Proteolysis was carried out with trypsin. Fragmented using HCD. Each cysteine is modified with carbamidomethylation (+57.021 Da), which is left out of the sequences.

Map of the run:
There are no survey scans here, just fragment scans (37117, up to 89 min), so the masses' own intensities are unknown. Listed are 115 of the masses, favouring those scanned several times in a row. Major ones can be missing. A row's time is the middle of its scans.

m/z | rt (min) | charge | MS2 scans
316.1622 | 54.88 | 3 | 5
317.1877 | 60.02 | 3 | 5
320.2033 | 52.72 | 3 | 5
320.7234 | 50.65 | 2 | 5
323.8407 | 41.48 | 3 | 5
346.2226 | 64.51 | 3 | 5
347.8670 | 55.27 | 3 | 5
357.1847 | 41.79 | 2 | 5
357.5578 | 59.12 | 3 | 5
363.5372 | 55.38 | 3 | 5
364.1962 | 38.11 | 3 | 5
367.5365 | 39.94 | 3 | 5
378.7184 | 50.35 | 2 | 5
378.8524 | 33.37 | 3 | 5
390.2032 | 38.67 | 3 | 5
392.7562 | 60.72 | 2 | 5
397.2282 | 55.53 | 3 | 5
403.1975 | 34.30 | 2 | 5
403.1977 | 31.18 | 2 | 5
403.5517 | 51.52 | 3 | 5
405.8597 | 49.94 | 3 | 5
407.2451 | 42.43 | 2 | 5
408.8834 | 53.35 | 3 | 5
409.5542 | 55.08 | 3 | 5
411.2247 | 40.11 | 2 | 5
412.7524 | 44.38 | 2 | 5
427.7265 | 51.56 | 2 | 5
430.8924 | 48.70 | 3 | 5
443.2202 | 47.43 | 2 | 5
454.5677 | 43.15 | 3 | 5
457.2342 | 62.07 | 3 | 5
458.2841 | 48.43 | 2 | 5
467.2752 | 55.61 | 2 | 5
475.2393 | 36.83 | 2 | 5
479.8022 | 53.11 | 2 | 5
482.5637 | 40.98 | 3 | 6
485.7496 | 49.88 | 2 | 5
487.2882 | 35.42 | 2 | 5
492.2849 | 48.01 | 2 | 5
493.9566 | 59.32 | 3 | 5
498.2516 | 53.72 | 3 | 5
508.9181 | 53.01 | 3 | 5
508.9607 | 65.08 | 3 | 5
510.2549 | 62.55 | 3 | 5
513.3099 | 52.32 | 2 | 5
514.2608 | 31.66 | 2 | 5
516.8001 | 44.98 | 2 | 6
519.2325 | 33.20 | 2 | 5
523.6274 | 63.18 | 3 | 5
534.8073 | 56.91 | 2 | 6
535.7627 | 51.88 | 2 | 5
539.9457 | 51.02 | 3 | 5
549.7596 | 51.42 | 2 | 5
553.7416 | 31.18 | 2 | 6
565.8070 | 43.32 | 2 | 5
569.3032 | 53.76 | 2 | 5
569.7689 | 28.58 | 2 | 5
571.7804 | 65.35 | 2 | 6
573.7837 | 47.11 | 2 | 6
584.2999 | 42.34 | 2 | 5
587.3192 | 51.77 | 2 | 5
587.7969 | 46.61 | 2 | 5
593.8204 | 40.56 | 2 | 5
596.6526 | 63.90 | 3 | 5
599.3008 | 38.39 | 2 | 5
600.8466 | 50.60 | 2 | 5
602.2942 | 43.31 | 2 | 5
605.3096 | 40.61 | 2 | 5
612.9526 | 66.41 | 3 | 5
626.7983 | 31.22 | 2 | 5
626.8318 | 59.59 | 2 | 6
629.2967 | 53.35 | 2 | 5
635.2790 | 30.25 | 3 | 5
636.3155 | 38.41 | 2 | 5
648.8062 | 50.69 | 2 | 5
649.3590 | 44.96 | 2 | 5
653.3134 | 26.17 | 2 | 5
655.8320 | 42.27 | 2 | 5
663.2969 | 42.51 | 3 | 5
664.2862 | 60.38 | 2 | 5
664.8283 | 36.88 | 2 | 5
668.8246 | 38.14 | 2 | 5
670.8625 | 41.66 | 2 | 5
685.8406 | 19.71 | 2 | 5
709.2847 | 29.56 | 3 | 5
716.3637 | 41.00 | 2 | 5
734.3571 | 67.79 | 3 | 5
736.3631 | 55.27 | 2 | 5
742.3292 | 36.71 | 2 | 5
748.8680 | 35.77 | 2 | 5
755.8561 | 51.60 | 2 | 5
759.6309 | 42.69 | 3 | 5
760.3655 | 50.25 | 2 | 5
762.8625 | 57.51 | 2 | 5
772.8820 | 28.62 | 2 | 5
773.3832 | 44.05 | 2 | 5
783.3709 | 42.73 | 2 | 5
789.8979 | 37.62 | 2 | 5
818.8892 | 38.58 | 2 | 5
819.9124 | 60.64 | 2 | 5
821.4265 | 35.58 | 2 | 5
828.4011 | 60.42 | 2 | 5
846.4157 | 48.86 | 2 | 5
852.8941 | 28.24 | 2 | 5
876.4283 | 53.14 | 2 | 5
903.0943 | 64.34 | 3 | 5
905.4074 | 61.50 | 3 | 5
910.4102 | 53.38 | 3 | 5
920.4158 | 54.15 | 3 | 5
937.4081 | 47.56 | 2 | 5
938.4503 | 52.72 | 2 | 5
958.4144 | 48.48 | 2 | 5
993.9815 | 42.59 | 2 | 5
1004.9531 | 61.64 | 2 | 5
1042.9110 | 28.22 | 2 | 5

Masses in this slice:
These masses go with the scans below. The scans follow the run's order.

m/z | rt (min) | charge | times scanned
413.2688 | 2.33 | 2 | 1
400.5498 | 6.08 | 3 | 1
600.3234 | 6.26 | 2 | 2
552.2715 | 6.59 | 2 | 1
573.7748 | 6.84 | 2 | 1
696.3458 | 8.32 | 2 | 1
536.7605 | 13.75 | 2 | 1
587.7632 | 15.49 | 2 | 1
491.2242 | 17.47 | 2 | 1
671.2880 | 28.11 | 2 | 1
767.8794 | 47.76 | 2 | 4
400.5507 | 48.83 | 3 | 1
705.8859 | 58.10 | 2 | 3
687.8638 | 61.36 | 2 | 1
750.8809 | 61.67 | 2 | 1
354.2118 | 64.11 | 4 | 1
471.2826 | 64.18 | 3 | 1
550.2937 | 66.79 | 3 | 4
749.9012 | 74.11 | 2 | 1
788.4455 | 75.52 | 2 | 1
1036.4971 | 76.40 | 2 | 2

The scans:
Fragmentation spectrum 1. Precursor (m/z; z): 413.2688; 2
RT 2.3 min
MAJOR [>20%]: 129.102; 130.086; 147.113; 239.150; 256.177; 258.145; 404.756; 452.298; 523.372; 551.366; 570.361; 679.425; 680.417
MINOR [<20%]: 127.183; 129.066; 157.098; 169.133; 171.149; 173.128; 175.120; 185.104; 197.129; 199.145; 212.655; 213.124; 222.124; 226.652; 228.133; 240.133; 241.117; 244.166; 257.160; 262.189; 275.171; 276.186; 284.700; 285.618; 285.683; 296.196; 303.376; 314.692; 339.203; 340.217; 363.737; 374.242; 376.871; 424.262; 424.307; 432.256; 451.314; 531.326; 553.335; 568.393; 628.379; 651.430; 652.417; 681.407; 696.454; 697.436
Matched peaks: 129.102 [y1-H2O]; 130.086 [y1-NH3]; 147.113 [y1]; 169.133 [int. PV-CO]; 171.149 [int. VV-CO]; 197.129 [int. PV]; 199.145 [int. VV]; 226.652 [b4++]; 228.133 [int. VQ]; 239.150 [b2-NH3]; 256.177 [b2]; 257.160 [y2-H2O]; 258.145 [y2-NH3]; 275.171 [y2]; 276.186 [b5++]; 285.683 [y5++]; 296.196 [int. PVV]; 340.217 [b6++]; 363.737 [y6++]; 374.242 [y3]; 404.756 [parent-NH3++]; 452.298 [b4]; 523.372 [a5]; 551.366 [b5]; 553.335 [y5-NH3]; 570.361 [y5]; 651.430 [a6]; 679.425 [b6]
Likeliest peptide: VRPVVQK
Match probability: 0.98

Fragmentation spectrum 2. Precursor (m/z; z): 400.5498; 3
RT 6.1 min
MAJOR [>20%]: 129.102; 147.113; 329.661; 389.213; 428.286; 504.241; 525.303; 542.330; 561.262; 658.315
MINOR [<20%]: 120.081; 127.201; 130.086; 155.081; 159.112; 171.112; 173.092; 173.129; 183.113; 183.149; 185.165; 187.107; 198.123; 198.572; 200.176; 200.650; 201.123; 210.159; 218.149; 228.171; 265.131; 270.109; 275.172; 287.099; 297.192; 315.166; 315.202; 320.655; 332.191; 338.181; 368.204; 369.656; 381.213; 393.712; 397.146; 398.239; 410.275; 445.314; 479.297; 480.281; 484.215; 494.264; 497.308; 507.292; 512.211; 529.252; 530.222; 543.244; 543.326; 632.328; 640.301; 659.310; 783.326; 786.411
Matched peaks: 129.102 [y1-H2O]; 130.086 [y1-NH3]; 147.113 [y1]; 155.081 [int. PG]; 159.112 [int. VS-CO]; 187.107 [int. VS]; 200.176 [a2]; 201.123 [y2-NH3]; 210.159 [b2-H2O]; 218.149 [y2]; 228.171 [b2]; 270.109 [int. PGD]; 275.172 [y3]; 287.099 [int. GDGG]; 297.192 [b3-H2O]; 315.166 [y4-NH3]; 315.202 [b3]; 320.655 [y8-H2O++]; 329.661 [y8++]; 332.191 [y4]; 389.213 [y5]; 410.275 [b4-H2O]; 428.286 [b4]; 504.241 [y6]; 525.303 [b5-NH3]; 542.330 [b5]; 561.262 [y7]; 640.301 [y8-H2O]; 658.315 [y8]
Likeliest peptide: KVSLNPGDGGGAK
Match probability: 0.99

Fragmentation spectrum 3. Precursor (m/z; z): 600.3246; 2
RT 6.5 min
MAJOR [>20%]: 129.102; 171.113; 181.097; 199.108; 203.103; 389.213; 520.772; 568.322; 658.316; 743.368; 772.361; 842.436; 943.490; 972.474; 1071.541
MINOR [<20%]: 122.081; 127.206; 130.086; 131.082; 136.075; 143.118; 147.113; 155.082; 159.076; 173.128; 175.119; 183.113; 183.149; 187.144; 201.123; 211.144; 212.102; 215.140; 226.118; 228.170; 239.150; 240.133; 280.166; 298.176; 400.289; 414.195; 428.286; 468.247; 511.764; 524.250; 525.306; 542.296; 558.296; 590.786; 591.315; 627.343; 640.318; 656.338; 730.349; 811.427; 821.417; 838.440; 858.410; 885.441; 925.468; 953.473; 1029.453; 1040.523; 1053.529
Same neutral mass as scan 2, at another charge and at about the same time. Shared peaks include scan 2's b2, b4, y1, y5 and y8.
Matched peaks: 129.102 [y1-H2O]; 130.086 [y1-NH3]; 147.113 [y1]; 201.123 [y2-NH3]; 211.144 [b2-NH3]; 228.170 [b2]; 298.176 [b3-NH3]; 389.213 [y5]; 400.289 [a4]; 428.286 [b4]; 525.306 [b5-NH3]; 591.315 [parent-H2O++]; 658.316 [y8]; 772.361 [y9]; 811.427 [b8]; 885.441 [y10]; 925.468 [b10]; 972.474 [y11]; 1053.529 [b12]; 1071.541 [y12]
Likeliest peptide: KVSLNPGDGGGAK
Match probability: 0.99

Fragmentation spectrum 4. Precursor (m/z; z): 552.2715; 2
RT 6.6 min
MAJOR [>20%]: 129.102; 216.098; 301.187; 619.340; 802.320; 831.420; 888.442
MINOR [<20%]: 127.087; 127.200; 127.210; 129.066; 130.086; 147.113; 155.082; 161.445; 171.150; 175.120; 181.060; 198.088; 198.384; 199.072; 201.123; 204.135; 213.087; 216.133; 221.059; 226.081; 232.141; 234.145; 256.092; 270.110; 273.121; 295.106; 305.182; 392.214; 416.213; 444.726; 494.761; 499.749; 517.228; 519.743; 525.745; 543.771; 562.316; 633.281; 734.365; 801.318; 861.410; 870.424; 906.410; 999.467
Matched peaks: 127.087 [int. GP-CO]; 129.102 [y1-H2O]; 130.086 [y1-NH3]; 147.113 [y1]; 155.082 [int. GP]; 198.088 [b2-H2O]; 199.072 [b2-NH3]; 201.123 [int. LS]; 213.087 [int. PD]; 216.098 [b2]; 216.133 [y2-H2O]; 234.145 [y2]; 256.092 [b3-NH3]; 270.110 [int. GPD]; 273.121 [b3]; 305.182 [y3]; 392.214 [y4]; 416.213 [y9++]; 444.726 [y10++]; 499.749 [y11-H2O++]; 562.316 [y6]; 619.340 [y7]; 734.365 [y8]; 831.420 [y9]; 870.424 [y10-H2O]; 888.442 [y10]; 999.467 [y11-NH3]
Likeliest peptide: SQGPDGGLSASK
Match probability: 0.99

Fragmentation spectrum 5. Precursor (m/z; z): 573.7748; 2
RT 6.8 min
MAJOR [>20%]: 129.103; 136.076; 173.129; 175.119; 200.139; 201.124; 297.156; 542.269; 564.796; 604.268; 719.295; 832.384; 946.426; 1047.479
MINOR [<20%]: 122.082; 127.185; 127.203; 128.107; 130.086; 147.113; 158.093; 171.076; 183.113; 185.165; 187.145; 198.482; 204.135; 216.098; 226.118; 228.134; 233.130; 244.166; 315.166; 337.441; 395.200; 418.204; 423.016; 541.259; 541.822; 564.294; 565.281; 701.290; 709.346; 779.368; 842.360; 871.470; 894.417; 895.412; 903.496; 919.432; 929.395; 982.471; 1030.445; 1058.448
Matched peaks: 158.093 [y1-NH3]; 173.129 [a2]; 175.119 [y1]; 183.113 [b2-H2O]; 200.139 [int. NL-CO]; 201.124 [b2]; 216.098 [int. TN]; 228.134 [int. NL]; 297.156 [b3-H2O]; 315.166 [b3]; 418.204 [y3]; 604.268 [y5]; 701.290 [y6-H2O]; 719.295 [y6]; 832.384 [y7]; 929.395 [y8-NH3]; 946.426 [y8]; 1030.445 [y9-NH3]; 1047.479 [y9]
Likeliest peptide: VTNLDGENER
Match probability: 0.99

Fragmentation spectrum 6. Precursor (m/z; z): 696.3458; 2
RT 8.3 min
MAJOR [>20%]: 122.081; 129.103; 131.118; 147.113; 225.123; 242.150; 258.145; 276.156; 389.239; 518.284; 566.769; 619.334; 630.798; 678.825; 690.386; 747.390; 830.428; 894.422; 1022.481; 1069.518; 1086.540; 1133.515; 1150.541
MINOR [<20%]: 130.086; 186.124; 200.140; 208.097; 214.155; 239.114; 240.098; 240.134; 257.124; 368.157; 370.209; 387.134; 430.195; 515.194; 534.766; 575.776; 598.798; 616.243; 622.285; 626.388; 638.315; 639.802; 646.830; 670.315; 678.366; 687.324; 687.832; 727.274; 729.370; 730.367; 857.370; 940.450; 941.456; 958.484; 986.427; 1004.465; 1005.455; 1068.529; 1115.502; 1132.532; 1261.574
Matched peaks: 129.103 [y1-H2O]; 130.086 [y1-NH3]; 147.113 [y1]; 214.155 [a2]; 225.123 [b2-NH3]; 242.150 [b2]; 257.124 [int. QQ]; 258.145 [y2-H2O]; 276.156 [y2]; 370.209 [b3]; 389.239 [y3]; 518.284 [y4]; 566.769 [y9-H2O++]; 575.776 [y9++]; 619.334 [y5]; 630.798 [y10-H2O++]; 639.802 [y10++]; 687.832 [parent-NH3++]; 729.370 [y6-H2O]; 730.367 [y6-NH3]; 747.390 [y6]; 830.428 [y7-CH4SO]; 894.422 [y7]; 958.484 [y8-CH4SO]; 986.427 [b8-NH3]; 1004.465 [y8-H2O]; 1005.455 [y8-NH3]; 1022.481 [y8]; 1086.540 [y9-CH4SO]; 1132.532 [y9-H2O]; 1133.515 [y9-NH3]; 1150.541 [y9]; 1261.574 [y10-NH3]
Likeliest peptide: IQQQM(+15.99)QTELEK
Match probability: 0.99

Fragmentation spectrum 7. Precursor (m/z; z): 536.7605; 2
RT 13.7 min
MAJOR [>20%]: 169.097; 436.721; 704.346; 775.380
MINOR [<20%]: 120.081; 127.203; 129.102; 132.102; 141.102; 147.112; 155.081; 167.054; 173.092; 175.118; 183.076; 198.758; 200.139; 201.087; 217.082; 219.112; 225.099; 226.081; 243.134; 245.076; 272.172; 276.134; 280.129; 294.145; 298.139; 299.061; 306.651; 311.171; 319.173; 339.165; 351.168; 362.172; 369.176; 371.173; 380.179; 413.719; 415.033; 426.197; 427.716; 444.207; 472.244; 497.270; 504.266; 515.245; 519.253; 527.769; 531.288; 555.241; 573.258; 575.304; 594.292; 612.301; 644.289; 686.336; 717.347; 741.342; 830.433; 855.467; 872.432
Matched peaks: 132.102 [y1]; 141.102 [int. AP-CO]; 169.097 [int. AP]; 173.092 [a2]; 183.076 [b2-H2O]; 200.139 [int. AK]; 201.087 [b2]; 217.082 [int. DE-CO]; 243.134 [y2-H2O]; 245.076 [int. DE]; 280.129 [b3-H2O]; 298.139 [b3]; 351.168 [b4-H2O]; 369.176 [b4]; 427.716 [y8-H2O++]; 436.721 [y8++]; 444.207 [int. EAKD]; 472.244 [y9++]; 497.270 [int. PAEAK]; 504.266 [y4]; 575.304 [y5]; 612.301 [int. PAEAKD]; 686.336 [y6-H2O]; 704.346 [y6]; 775.380 [y7]; 872.432 [y8]
Likeliest peptide: EAPAEAKDEL
Match probability: 0.99

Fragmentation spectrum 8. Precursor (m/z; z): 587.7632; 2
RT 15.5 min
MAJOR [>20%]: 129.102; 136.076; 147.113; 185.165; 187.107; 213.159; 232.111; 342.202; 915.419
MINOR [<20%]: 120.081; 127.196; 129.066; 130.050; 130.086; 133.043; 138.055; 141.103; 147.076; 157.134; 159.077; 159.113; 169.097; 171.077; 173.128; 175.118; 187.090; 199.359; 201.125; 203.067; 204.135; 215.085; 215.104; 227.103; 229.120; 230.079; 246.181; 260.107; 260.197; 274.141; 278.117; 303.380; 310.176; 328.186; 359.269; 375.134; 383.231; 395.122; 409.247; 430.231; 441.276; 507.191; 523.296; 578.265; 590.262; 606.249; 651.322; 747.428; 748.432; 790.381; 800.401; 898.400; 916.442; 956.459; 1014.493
Matched peaks: 129.102 [y1-H2O]; 130.086 [y1-NH3]; 133.043 [a1]; 136.076 [imm Y]; 147.113 [y1]; 232.111 [a2]; 260.107 [b2]; 310.176 [y2]; 375.134 [b3]; 409.247 [y3]; 523.296 [y4]; 800.401 [y6]; 898.400 [y7-NH3]; 915.419 [y7]; 1014.493 [y8]
Likeliest peptide: CVDNYNVYK
Match probability: 0.99

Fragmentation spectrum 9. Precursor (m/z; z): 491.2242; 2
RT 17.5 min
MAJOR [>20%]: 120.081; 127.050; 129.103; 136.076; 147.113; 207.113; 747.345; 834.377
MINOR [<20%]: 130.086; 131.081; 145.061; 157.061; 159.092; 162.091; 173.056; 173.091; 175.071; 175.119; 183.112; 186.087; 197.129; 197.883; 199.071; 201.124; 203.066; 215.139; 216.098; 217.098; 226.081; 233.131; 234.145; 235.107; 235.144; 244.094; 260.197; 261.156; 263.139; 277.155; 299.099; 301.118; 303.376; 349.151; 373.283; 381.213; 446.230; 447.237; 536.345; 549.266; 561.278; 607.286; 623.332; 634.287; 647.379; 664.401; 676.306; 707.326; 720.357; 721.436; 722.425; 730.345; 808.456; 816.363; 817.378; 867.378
Matched peaks: 120.081 [imm F]; 129.103 [y1-H2O]; 130.086 [y1-NH3]; 147.113 [y1]; 159.092 [imm W]; 207.113 [a2]; 217.098 [b2-H2O]; 235.107 [b2]; 261.156 [y2]; 447.237 [y3]; 561.278 [y4]; 676.306 [y5]; 747.345 [y6]; 816.363 [y7-H2O]; 834.377 [y7]
Likeliest peptide: FSADNWNK
Match probability: 0.99

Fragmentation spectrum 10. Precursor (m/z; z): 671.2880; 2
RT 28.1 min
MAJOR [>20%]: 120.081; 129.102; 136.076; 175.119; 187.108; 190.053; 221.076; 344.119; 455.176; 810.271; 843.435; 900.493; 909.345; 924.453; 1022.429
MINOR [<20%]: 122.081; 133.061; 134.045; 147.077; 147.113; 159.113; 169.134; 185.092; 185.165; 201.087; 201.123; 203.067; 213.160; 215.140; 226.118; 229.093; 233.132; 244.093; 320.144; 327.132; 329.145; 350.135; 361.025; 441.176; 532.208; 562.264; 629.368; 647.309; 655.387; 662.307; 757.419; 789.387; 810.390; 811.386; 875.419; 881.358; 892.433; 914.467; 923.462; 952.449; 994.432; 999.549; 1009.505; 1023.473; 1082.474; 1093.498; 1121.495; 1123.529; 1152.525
Matched peaks: 136.076 [imm Y]; 175.119 [y1]; 190.053 [b1]; 532.208 [b4]; 647.309 [y5]; 810.390 [y6]; 923.462 [y7]; 1152.525 [y9]
Likeliest peptide: (+42.01)-M(+15.99)DNLYQETNR
Match probability: 0.90

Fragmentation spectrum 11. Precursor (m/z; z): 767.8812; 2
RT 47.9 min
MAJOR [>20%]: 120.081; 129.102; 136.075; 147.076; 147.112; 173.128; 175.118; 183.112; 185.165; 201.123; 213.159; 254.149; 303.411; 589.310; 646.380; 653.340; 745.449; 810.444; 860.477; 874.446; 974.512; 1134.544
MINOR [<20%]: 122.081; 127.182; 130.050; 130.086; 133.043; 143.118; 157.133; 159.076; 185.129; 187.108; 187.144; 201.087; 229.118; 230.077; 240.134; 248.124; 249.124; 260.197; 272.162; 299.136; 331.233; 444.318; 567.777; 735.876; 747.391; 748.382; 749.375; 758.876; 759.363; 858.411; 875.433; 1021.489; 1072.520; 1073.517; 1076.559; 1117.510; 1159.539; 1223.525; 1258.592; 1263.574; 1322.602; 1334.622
Matched peaks: 129.102 [y1-H2O]; 130.086 [y1-NH3]; 133.043 [imm C(cam)]; 147.112 [y1]; 173.128 [a2]; 183.112 [b2-H2O]; 201.123 [b2]; 254.149 [b3-H2O]; 260.197 [y2]; 272.162 [b3]; 331.233 [y3]; 444.318 [y4]; 567.777 [y10++]; 646.380 [y6]; 745.449 [y7]; 758.876 [parent-H2O++]; 759.363 [parent-NH3++]; 860.477 [y8]; 974.512 [y9]; 1117.510 [y10-NH3]; 1134.544 [y10]; 1263.574 [y11]; 1334.622 [y12]
Likeliest peptide: LSAECNDVSDIAIK
Match probability: 0.90

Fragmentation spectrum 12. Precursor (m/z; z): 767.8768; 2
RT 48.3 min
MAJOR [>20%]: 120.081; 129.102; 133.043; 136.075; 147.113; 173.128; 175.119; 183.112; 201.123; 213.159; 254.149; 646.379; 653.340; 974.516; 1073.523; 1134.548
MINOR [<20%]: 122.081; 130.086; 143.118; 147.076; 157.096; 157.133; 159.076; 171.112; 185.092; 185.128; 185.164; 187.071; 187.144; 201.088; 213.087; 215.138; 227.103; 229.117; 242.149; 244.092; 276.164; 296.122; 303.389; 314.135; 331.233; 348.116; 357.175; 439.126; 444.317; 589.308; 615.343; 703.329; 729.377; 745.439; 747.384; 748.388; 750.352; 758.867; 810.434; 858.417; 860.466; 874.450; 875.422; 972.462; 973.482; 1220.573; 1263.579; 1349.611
Same precursor as scan 11 and at about the same time. Shared peaks include scan 11's y3, y4, y6, y7, y8, y9, y10 and y11.
Matched peaks: 129.102 [y1-H2O]; 130.086 [y1-NH3]; 133.043 [imm C(cam)]; 147.113 [y1]; 173.128 [a2]; 183.112 [b2-H2O]; 201.123 [b2]; 254.149 [b3-H2O]; 331.233 [y3]; 444.317 [y4]; 646.379 [y6]; 745.439 [y7]; 758.867 [parent-H2O++]; 860.466 [y8]; 974.516 [y9]; 1134.548 [y10]; 1263.579 [y11]
Likeliest peptide: LSAECNDVSDIAIK
Match probability: 0.99

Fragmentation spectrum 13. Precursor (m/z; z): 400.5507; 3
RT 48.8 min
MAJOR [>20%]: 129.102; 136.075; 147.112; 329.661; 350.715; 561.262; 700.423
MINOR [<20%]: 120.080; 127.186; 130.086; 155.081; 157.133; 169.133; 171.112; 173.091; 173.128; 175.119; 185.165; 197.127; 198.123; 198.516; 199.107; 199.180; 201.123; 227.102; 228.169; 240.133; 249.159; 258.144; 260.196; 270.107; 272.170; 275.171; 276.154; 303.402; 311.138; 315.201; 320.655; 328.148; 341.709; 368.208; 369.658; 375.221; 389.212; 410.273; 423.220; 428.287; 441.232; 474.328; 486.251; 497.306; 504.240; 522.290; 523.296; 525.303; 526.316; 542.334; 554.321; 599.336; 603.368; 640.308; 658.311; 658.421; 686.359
Same precursor as scan 2, but 43 min later. The peaks in common include that scan's b5, y1, y3, y5, y6, y7, y8 and y8++.
Matched peaks: 129.102 [y1-H2O]; 130.086 [y1-NH3]; 147.112 [y1]; 201.123 [y2-NH3]; 228.169 [b2]; 258.144 [y3-NH3]; 270.107 [int. PGD]; 275.171 [y3]; 315.201 [b3]; 320.655 [y8-H2O++]; 329.661 [y8++]; 389.212 [y5]; 410.273 [b4-H2O]; 428.287 [b4]; 504.240 [y6]; 525.303 [b5-NH3]; 542.334 [b5]; 561.262 [y7]; 640.308 [y8-H2O]; 658.311 [y8]
Likeliest peptide: KVSLNPGDGGGAK
Match probability: 0.99

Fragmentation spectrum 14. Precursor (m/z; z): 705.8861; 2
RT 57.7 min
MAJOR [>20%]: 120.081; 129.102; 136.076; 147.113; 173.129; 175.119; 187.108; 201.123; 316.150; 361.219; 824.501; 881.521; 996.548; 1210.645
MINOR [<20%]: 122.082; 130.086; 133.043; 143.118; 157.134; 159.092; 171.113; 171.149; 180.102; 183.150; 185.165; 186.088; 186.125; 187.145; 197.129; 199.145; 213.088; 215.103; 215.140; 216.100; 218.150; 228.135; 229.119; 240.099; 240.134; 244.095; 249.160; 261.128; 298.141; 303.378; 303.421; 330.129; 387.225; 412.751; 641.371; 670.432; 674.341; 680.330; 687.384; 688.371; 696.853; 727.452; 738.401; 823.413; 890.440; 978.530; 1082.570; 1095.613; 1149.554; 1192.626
Matched peaks: 173.129 [a2]; 175.119 [y1]; 187.108 [int. VS]; 201.123 [b2]; 215.103 [int. VD]; 298.141 [b3-H2O]; 316.150 [b3]; 330.129 [int. DVD]; 361.219 [y3]; 412.751 [y8++]; 670.432 [y6]; 727.452 [y7]; 824.501 [y8]; 881.521 [y9]; 978.530 [y10-H2O]; 996.548 [y10]; 1095.613 [y11]; 1192.626 [y12-H2O]; 1210.645 [y12]
Likeliest peptide: TVDVDGPGPLVSVR
Match probability: 0.99

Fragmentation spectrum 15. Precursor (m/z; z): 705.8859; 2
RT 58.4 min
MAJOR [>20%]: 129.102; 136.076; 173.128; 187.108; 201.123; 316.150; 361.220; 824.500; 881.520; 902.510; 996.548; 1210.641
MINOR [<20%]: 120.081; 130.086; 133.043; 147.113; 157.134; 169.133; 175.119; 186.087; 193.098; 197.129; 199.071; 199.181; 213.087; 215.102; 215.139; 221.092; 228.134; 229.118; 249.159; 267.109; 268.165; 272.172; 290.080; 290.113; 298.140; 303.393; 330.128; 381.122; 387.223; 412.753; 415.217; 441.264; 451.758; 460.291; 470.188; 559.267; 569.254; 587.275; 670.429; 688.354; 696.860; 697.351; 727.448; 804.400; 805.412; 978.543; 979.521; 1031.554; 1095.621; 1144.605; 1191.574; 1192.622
Same precursor as scan 14. Recurring here: scan 14's y6, y7, y8, y8++, y9, y10, y11 and y12.
Matched peaks: 173.128 [a2]; 175.119 [y1]; 187.108 [int. VS]; 201.123 [b2]; 215.102 [int. VD]; 268.165 [int. GPL]; 298.140 [b3-H2O]; 316.150 [b3]; 330.128 [int. DVD]; 361.220 [y3]; 387.223 [a4]; 412.753 [y8++]; 415.217 [b4]; 441.264 [y9++]; 460.291 [y4]; 569.254 [b6-H2O]; 670.429 [y6]; 727.448 [y7]; 824.500 [y8]; 881.520 [y9]; 978.543 [y10-H2O]; 979.521 [y10-NH3]; 996.548 [y10]; 1095.621 [y11]; 1192.622 [y12-H2O]; 1210.641 [y12]
Likeliest peptide: TVDVDGPGPLVSVR
Match probability: 0.99

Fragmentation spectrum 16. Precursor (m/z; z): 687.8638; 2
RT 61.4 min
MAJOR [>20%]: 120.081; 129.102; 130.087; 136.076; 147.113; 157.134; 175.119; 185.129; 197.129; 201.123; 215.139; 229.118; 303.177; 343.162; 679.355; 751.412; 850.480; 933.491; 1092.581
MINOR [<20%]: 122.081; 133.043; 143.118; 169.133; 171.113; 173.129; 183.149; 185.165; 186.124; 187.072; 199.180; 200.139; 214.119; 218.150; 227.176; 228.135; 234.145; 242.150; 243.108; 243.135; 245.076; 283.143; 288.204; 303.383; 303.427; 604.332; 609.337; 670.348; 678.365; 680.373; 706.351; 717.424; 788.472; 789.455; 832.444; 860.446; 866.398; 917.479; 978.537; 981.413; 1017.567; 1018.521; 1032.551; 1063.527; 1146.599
Matched peaks: 129.102 [y1-H2O]; 130.087 [y1-NH3]; 147.113 [y1]; 201.123 [a2]; 229.118 [b2]; 343.162 [b3]; 604.332 [y6]; 679.355 [parent-NH3++]; 717.424 [y7]; 832.444 [y8]; 933.491 [y9]; 1032.551 [y10]; 1146.599 [y11]
Likeliest peptide: DLNVTDLAESGLK
Match probability: 0.99

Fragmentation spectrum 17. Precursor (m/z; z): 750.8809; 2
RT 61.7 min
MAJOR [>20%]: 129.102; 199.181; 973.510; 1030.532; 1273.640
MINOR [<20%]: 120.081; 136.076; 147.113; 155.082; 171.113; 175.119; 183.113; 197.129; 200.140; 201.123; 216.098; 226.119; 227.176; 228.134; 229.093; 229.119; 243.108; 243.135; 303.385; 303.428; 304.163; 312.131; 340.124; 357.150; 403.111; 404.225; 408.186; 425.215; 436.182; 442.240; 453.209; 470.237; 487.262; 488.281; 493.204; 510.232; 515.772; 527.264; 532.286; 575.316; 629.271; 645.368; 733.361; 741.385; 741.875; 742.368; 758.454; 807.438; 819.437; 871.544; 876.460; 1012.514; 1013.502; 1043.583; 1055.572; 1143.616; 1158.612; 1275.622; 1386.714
Matched peaks: no assignments
Likeliest peptide: unidentified
A peptide near this m/z would explain some peaks: AGNNLGPGPFSAIER, 2+, precursor 750.38. Ions: 175.119 [y1]; 243.108 [b3]; 304.163 [y2]; 357.150 [b4]; 470.237 [b5]; 488.281 [y4]; 575.316 [y5]; 819.437 [y7]; 876.460 [y8]; 973.510 [y9]; 1030.532 [y10]; 1143.616 [y11]

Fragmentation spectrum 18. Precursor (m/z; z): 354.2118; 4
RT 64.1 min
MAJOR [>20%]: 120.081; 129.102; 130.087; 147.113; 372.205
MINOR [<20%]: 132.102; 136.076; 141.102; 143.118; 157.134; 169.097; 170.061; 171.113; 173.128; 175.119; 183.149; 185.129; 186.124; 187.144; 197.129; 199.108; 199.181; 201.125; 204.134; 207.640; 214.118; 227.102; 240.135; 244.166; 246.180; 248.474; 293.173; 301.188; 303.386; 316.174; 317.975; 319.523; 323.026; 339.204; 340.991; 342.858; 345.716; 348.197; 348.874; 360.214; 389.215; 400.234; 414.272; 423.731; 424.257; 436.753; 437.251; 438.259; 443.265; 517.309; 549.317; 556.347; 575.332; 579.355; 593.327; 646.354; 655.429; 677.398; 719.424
Matched peaks: 129.102 [y1-H2O]; 130.087 [y1-NH3]; 147.113 [y1]; 186.124 [y2-H2O]; 204.134 [y2]; 214.118 [int. GGV]; 248.474 [y7+++]; 372.205 [y7++]; 389.215 [y4]; 443.265 [b5]; 517.309 [y5]; 556.347 [b6]; 646.354 [y6]
Likeliest peptide: TKGGVLLPEKGQGK with an M+2 precursor
Match probability: 0.99

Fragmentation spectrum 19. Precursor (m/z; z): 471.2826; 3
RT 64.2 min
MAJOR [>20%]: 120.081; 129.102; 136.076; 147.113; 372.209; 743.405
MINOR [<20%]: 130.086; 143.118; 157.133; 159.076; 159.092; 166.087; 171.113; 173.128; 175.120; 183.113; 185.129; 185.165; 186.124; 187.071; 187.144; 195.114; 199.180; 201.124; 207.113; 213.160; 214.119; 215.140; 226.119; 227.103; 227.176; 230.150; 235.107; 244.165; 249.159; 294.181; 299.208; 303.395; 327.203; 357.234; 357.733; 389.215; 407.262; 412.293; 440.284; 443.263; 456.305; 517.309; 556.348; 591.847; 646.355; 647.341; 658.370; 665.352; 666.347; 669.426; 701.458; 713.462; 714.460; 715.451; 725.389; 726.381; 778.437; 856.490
Matched peaks: 129.102 [y1-H2O]; 130.086 [y1-NH3]; 147.113 [y1]; 186.124 [y2-H2O]; 195.114 [y4++]; 214.119 [int. GGV]; 230.150 [b2]; 327.203 [int. GGVL]; 372.209 [y7++]; 389.215 [y4]; 443.263 [b5]; 517.309 [y5]; 556.348 [b6]; 591.847 [y12++]; 646.355 [y6]; 669.426 [b7]; 725.389 [y7-H2O]; 726.381 [y7-NH3]; 743.405 [y7]; 856.490 [y8]
Likeliest peptide: TKGGVLLPEKGQGK
Match probability: 0.99

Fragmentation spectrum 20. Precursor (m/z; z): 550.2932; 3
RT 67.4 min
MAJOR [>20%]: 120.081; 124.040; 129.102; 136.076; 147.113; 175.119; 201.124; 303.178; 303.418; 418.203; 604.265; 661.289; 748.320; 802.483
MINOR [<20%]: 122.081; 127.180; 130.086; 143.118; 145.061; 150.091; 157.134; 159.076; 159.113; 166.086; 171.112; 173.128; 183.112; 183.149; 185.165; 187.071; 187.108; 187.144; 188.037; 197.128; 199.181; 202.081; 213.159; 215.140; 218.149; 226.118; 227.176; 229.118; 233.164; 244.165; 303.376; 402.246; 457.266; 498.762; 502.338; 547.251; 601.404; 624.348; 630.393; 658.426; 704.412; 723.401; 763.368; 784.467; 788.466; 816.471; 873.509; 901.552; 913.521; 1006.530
Matched peaks: 120.081 [imm F]; 145.061 [int. GS]; 159.076 [int. GE-CO]; 159.113 [int. VS-CO]; 175.119 [y1]; 187.071 [int. GE]; 187.108 [int. VS]; 199.181 [int. LL-CO]; 202.081 [int. GSG]; 227.176 [int. LL]; 303.178 [y3]; 418.203 [y4]; 502.338 [b4]; 547.251 [y5]; 601.404 [b5]; 604.265 [y6]; 658.426 [b6]; 661.289 [y7]; 748.320 [y8]; 784.467 [b8-H2O]; 802.483 [b8]; 901.552 [b9]
Likeliest peptide: KLLFVGSGVSGGEDGAR
Match probability: 0.99

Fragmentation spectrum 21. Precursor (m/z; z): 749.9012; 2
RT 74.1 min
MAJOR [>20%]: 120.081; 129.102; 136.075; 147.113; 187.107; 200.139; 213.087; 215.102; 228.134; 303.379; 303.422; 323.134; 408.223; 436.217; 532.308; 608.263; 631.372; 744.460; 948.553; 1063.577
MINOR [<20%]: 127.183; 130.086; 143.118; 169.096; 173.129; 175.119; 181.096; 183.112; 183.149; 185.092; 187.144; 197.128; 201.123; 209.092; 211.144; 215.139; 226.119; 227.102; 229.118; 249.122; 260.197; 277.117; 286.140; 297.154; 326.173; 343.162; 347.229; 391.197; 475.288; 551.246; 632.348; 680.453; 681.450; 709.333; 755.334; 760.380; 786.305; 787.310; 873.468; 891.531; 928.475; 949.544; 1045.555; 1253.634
Matched peaks: 120.081 [imm F]; 129.102 [y1-H2O]; 130.086 [y1-NH3]; 147.113 [y1]; 173.129 [int. SL-CO]; 181.096 [a2]; 183.112 [int. SL-H2O]; 200.139 [int. NI-CO]; 201.123 [int. SL]; 209.092 [b2]; 228.134 [int. NI]; 229.118 [int. ID]; 260.197 [y2]; 286.140 [int. IDG]; 323.134 [b3]; 343.162 [int. NID]; 347.229 [y3]; 408.223 [a4]; 436.217 [b4]; 475.288 [y5]; 532.308 [y6]; 551.246 [b5]; 608.263 [b6]; 631.372 [y7]; 744.460 [y8]; 755.334 [b7]; 891.531 [y9]; 948.553 [y10]; 1063.577 [y11]
Likeliest peptide: (-17.03)-QPNIDGFLVGGASLK
Match probability: 0.99

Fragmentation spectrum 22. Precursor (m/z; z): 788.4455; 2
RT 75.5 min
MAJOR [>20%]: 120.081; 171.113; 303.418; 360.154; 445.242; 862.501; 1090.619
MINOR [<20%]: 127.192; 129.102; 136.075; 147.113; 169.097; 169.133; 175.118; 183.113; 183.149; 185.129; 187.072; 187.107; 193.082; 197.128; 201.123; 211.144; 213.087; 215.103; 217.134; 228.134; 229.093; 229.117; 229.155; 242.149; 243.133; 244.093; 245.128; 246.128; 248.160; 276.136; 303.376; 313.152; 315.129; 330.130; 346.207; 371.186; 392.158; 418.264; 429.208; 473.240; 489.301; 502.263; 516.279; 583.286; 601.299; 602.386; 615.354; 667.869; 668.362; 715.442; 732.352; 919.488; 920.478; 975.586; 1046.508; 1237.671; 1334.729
Matched peaks: 120.081 [imm F]; 129.102 [y1-H2O]; 136.075 [imm Y]; 147.113 [y1]; 169.097 [int. AP]; 171.113 [b2]; 183.149 [int. IP-CO]; 185.129 [int. LA]; 201.123 [int. DI-CO]; 211.144 [int. IP]; 217.134 [int. PF-CO]; 229.117 [int. DI]; 242.149 [b3]; 245.128 [int. PF]; 248.160 [y2]; 360.154 [int. PFD]; 418.264 [y4]; 445.242 [int. PYLA]; 473.240 [int. PFDI]; 489.301 [y5]; 502.263 [int. PYLAG]; 583.286 [b6-H2O]; 601.299 [b6]; 602.386 [y6]; 667.869 [y12++]; 862.501 [y8]; 975.586 [y9]; 1090.619 [y10]; 1237.671 [y11]; 1334.729 [y12]
Likeliest peptide: IGAPFDIPYLAGLTK
Match probability: 0.99

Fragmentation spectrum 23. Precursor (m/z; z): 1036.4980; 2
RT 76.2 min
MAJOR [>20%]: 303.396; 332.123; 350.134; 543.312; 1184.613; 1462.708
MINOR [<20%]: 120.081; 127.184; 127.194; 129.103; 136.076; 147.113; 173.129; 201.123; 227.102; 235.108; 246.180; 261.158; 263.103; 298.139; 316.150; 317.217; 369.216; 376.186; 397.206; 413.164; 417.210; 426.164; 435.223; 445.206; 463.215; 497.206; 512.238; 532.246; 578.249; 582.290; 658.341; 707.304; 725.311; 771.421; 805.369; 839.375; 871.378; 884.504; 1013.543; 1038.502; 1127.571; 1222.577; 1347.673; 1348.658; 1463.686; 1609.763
Matched peaks: 120.081 [imm F]; 129.103 [y1-H2O]; 136.076 [imm Y]; 147.113 [y1]; 173.129 [int. SL-CO]; 201.123 [int. SL]; 227.102 [int. PE]; 235.108 [a2]; 246.180 [y2]; 261.158 [int. LF]; 263.103 [b2]; 298.139 [int. PEA]; 316.150 [int. DSL]; 317.217 [y3]; 332.123 [b3-H2O]; 350.134 [b3]; 376.186 [int. LFD]; 397.206 [int. PEAV]; 413.164 [int. DPEA]; 426.164 [int. FDY]; 435.223 [a4]; 445.206 [b4-H2O]; 463.215 [b4]; 543.312 [y5]; 658.341 [y6]; 707.304 [b6-H2O]; 725.311 [b6]; 771.421 [y7]; 884.504 [y8]; 1013.543 [y9]; 1184.613 [y11]; 1347.673 [y12]; 1462.708 [y13]; 1609.763 [y14]
Likeliest peptide: FDSLFDYGNELLDPEAVK
Match probability: 0.99

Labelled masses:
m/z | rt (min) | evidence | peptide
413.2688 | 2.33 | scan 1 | VRPVVQK
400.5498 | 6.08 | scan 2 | KVSLNPGDGGGAK
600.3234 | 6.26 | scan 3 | KVSLNPGDGGGAK
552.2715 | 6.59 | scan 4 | SQGPDGGLSASK
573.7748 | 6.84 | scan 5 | VTNLDGENER
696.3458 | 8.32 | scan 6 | IQQQM(+15.99)QTELEK
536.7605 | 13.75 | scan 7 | EAPAEAKDEL
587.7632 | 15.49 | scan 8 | CVDNYNVYK
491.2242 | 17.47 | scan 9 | FSADNWNK
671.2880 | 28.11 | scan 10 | (+42.01)-M(+15.99)DNLYQETNR
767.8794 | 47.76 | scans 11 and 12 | LSAECNDVSDIAIK
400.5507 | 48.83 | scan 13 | KVSLNPGDGGGAK
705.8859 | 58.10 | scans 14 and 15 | TVDVDGPGPLVSVR
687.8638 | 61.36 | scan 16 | DLNVTDLAESGLK
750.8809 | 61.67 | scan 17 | unknown
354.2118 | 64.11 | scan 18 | TKGGVLLPEKGQGK with an M+2 precursor
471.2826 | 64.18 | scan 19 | TKGGVLLPEKGQGK
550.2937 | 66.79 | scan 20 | KLLFVGSGVSGGEDGAR
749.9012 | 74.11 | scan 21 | (-17.03)-QPNIDGFLVGGASLK
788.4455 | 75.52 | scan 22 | IGAPFDIPYLAGLTK
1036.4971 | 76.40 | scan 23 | FDSLFDYGNELLDPEAVK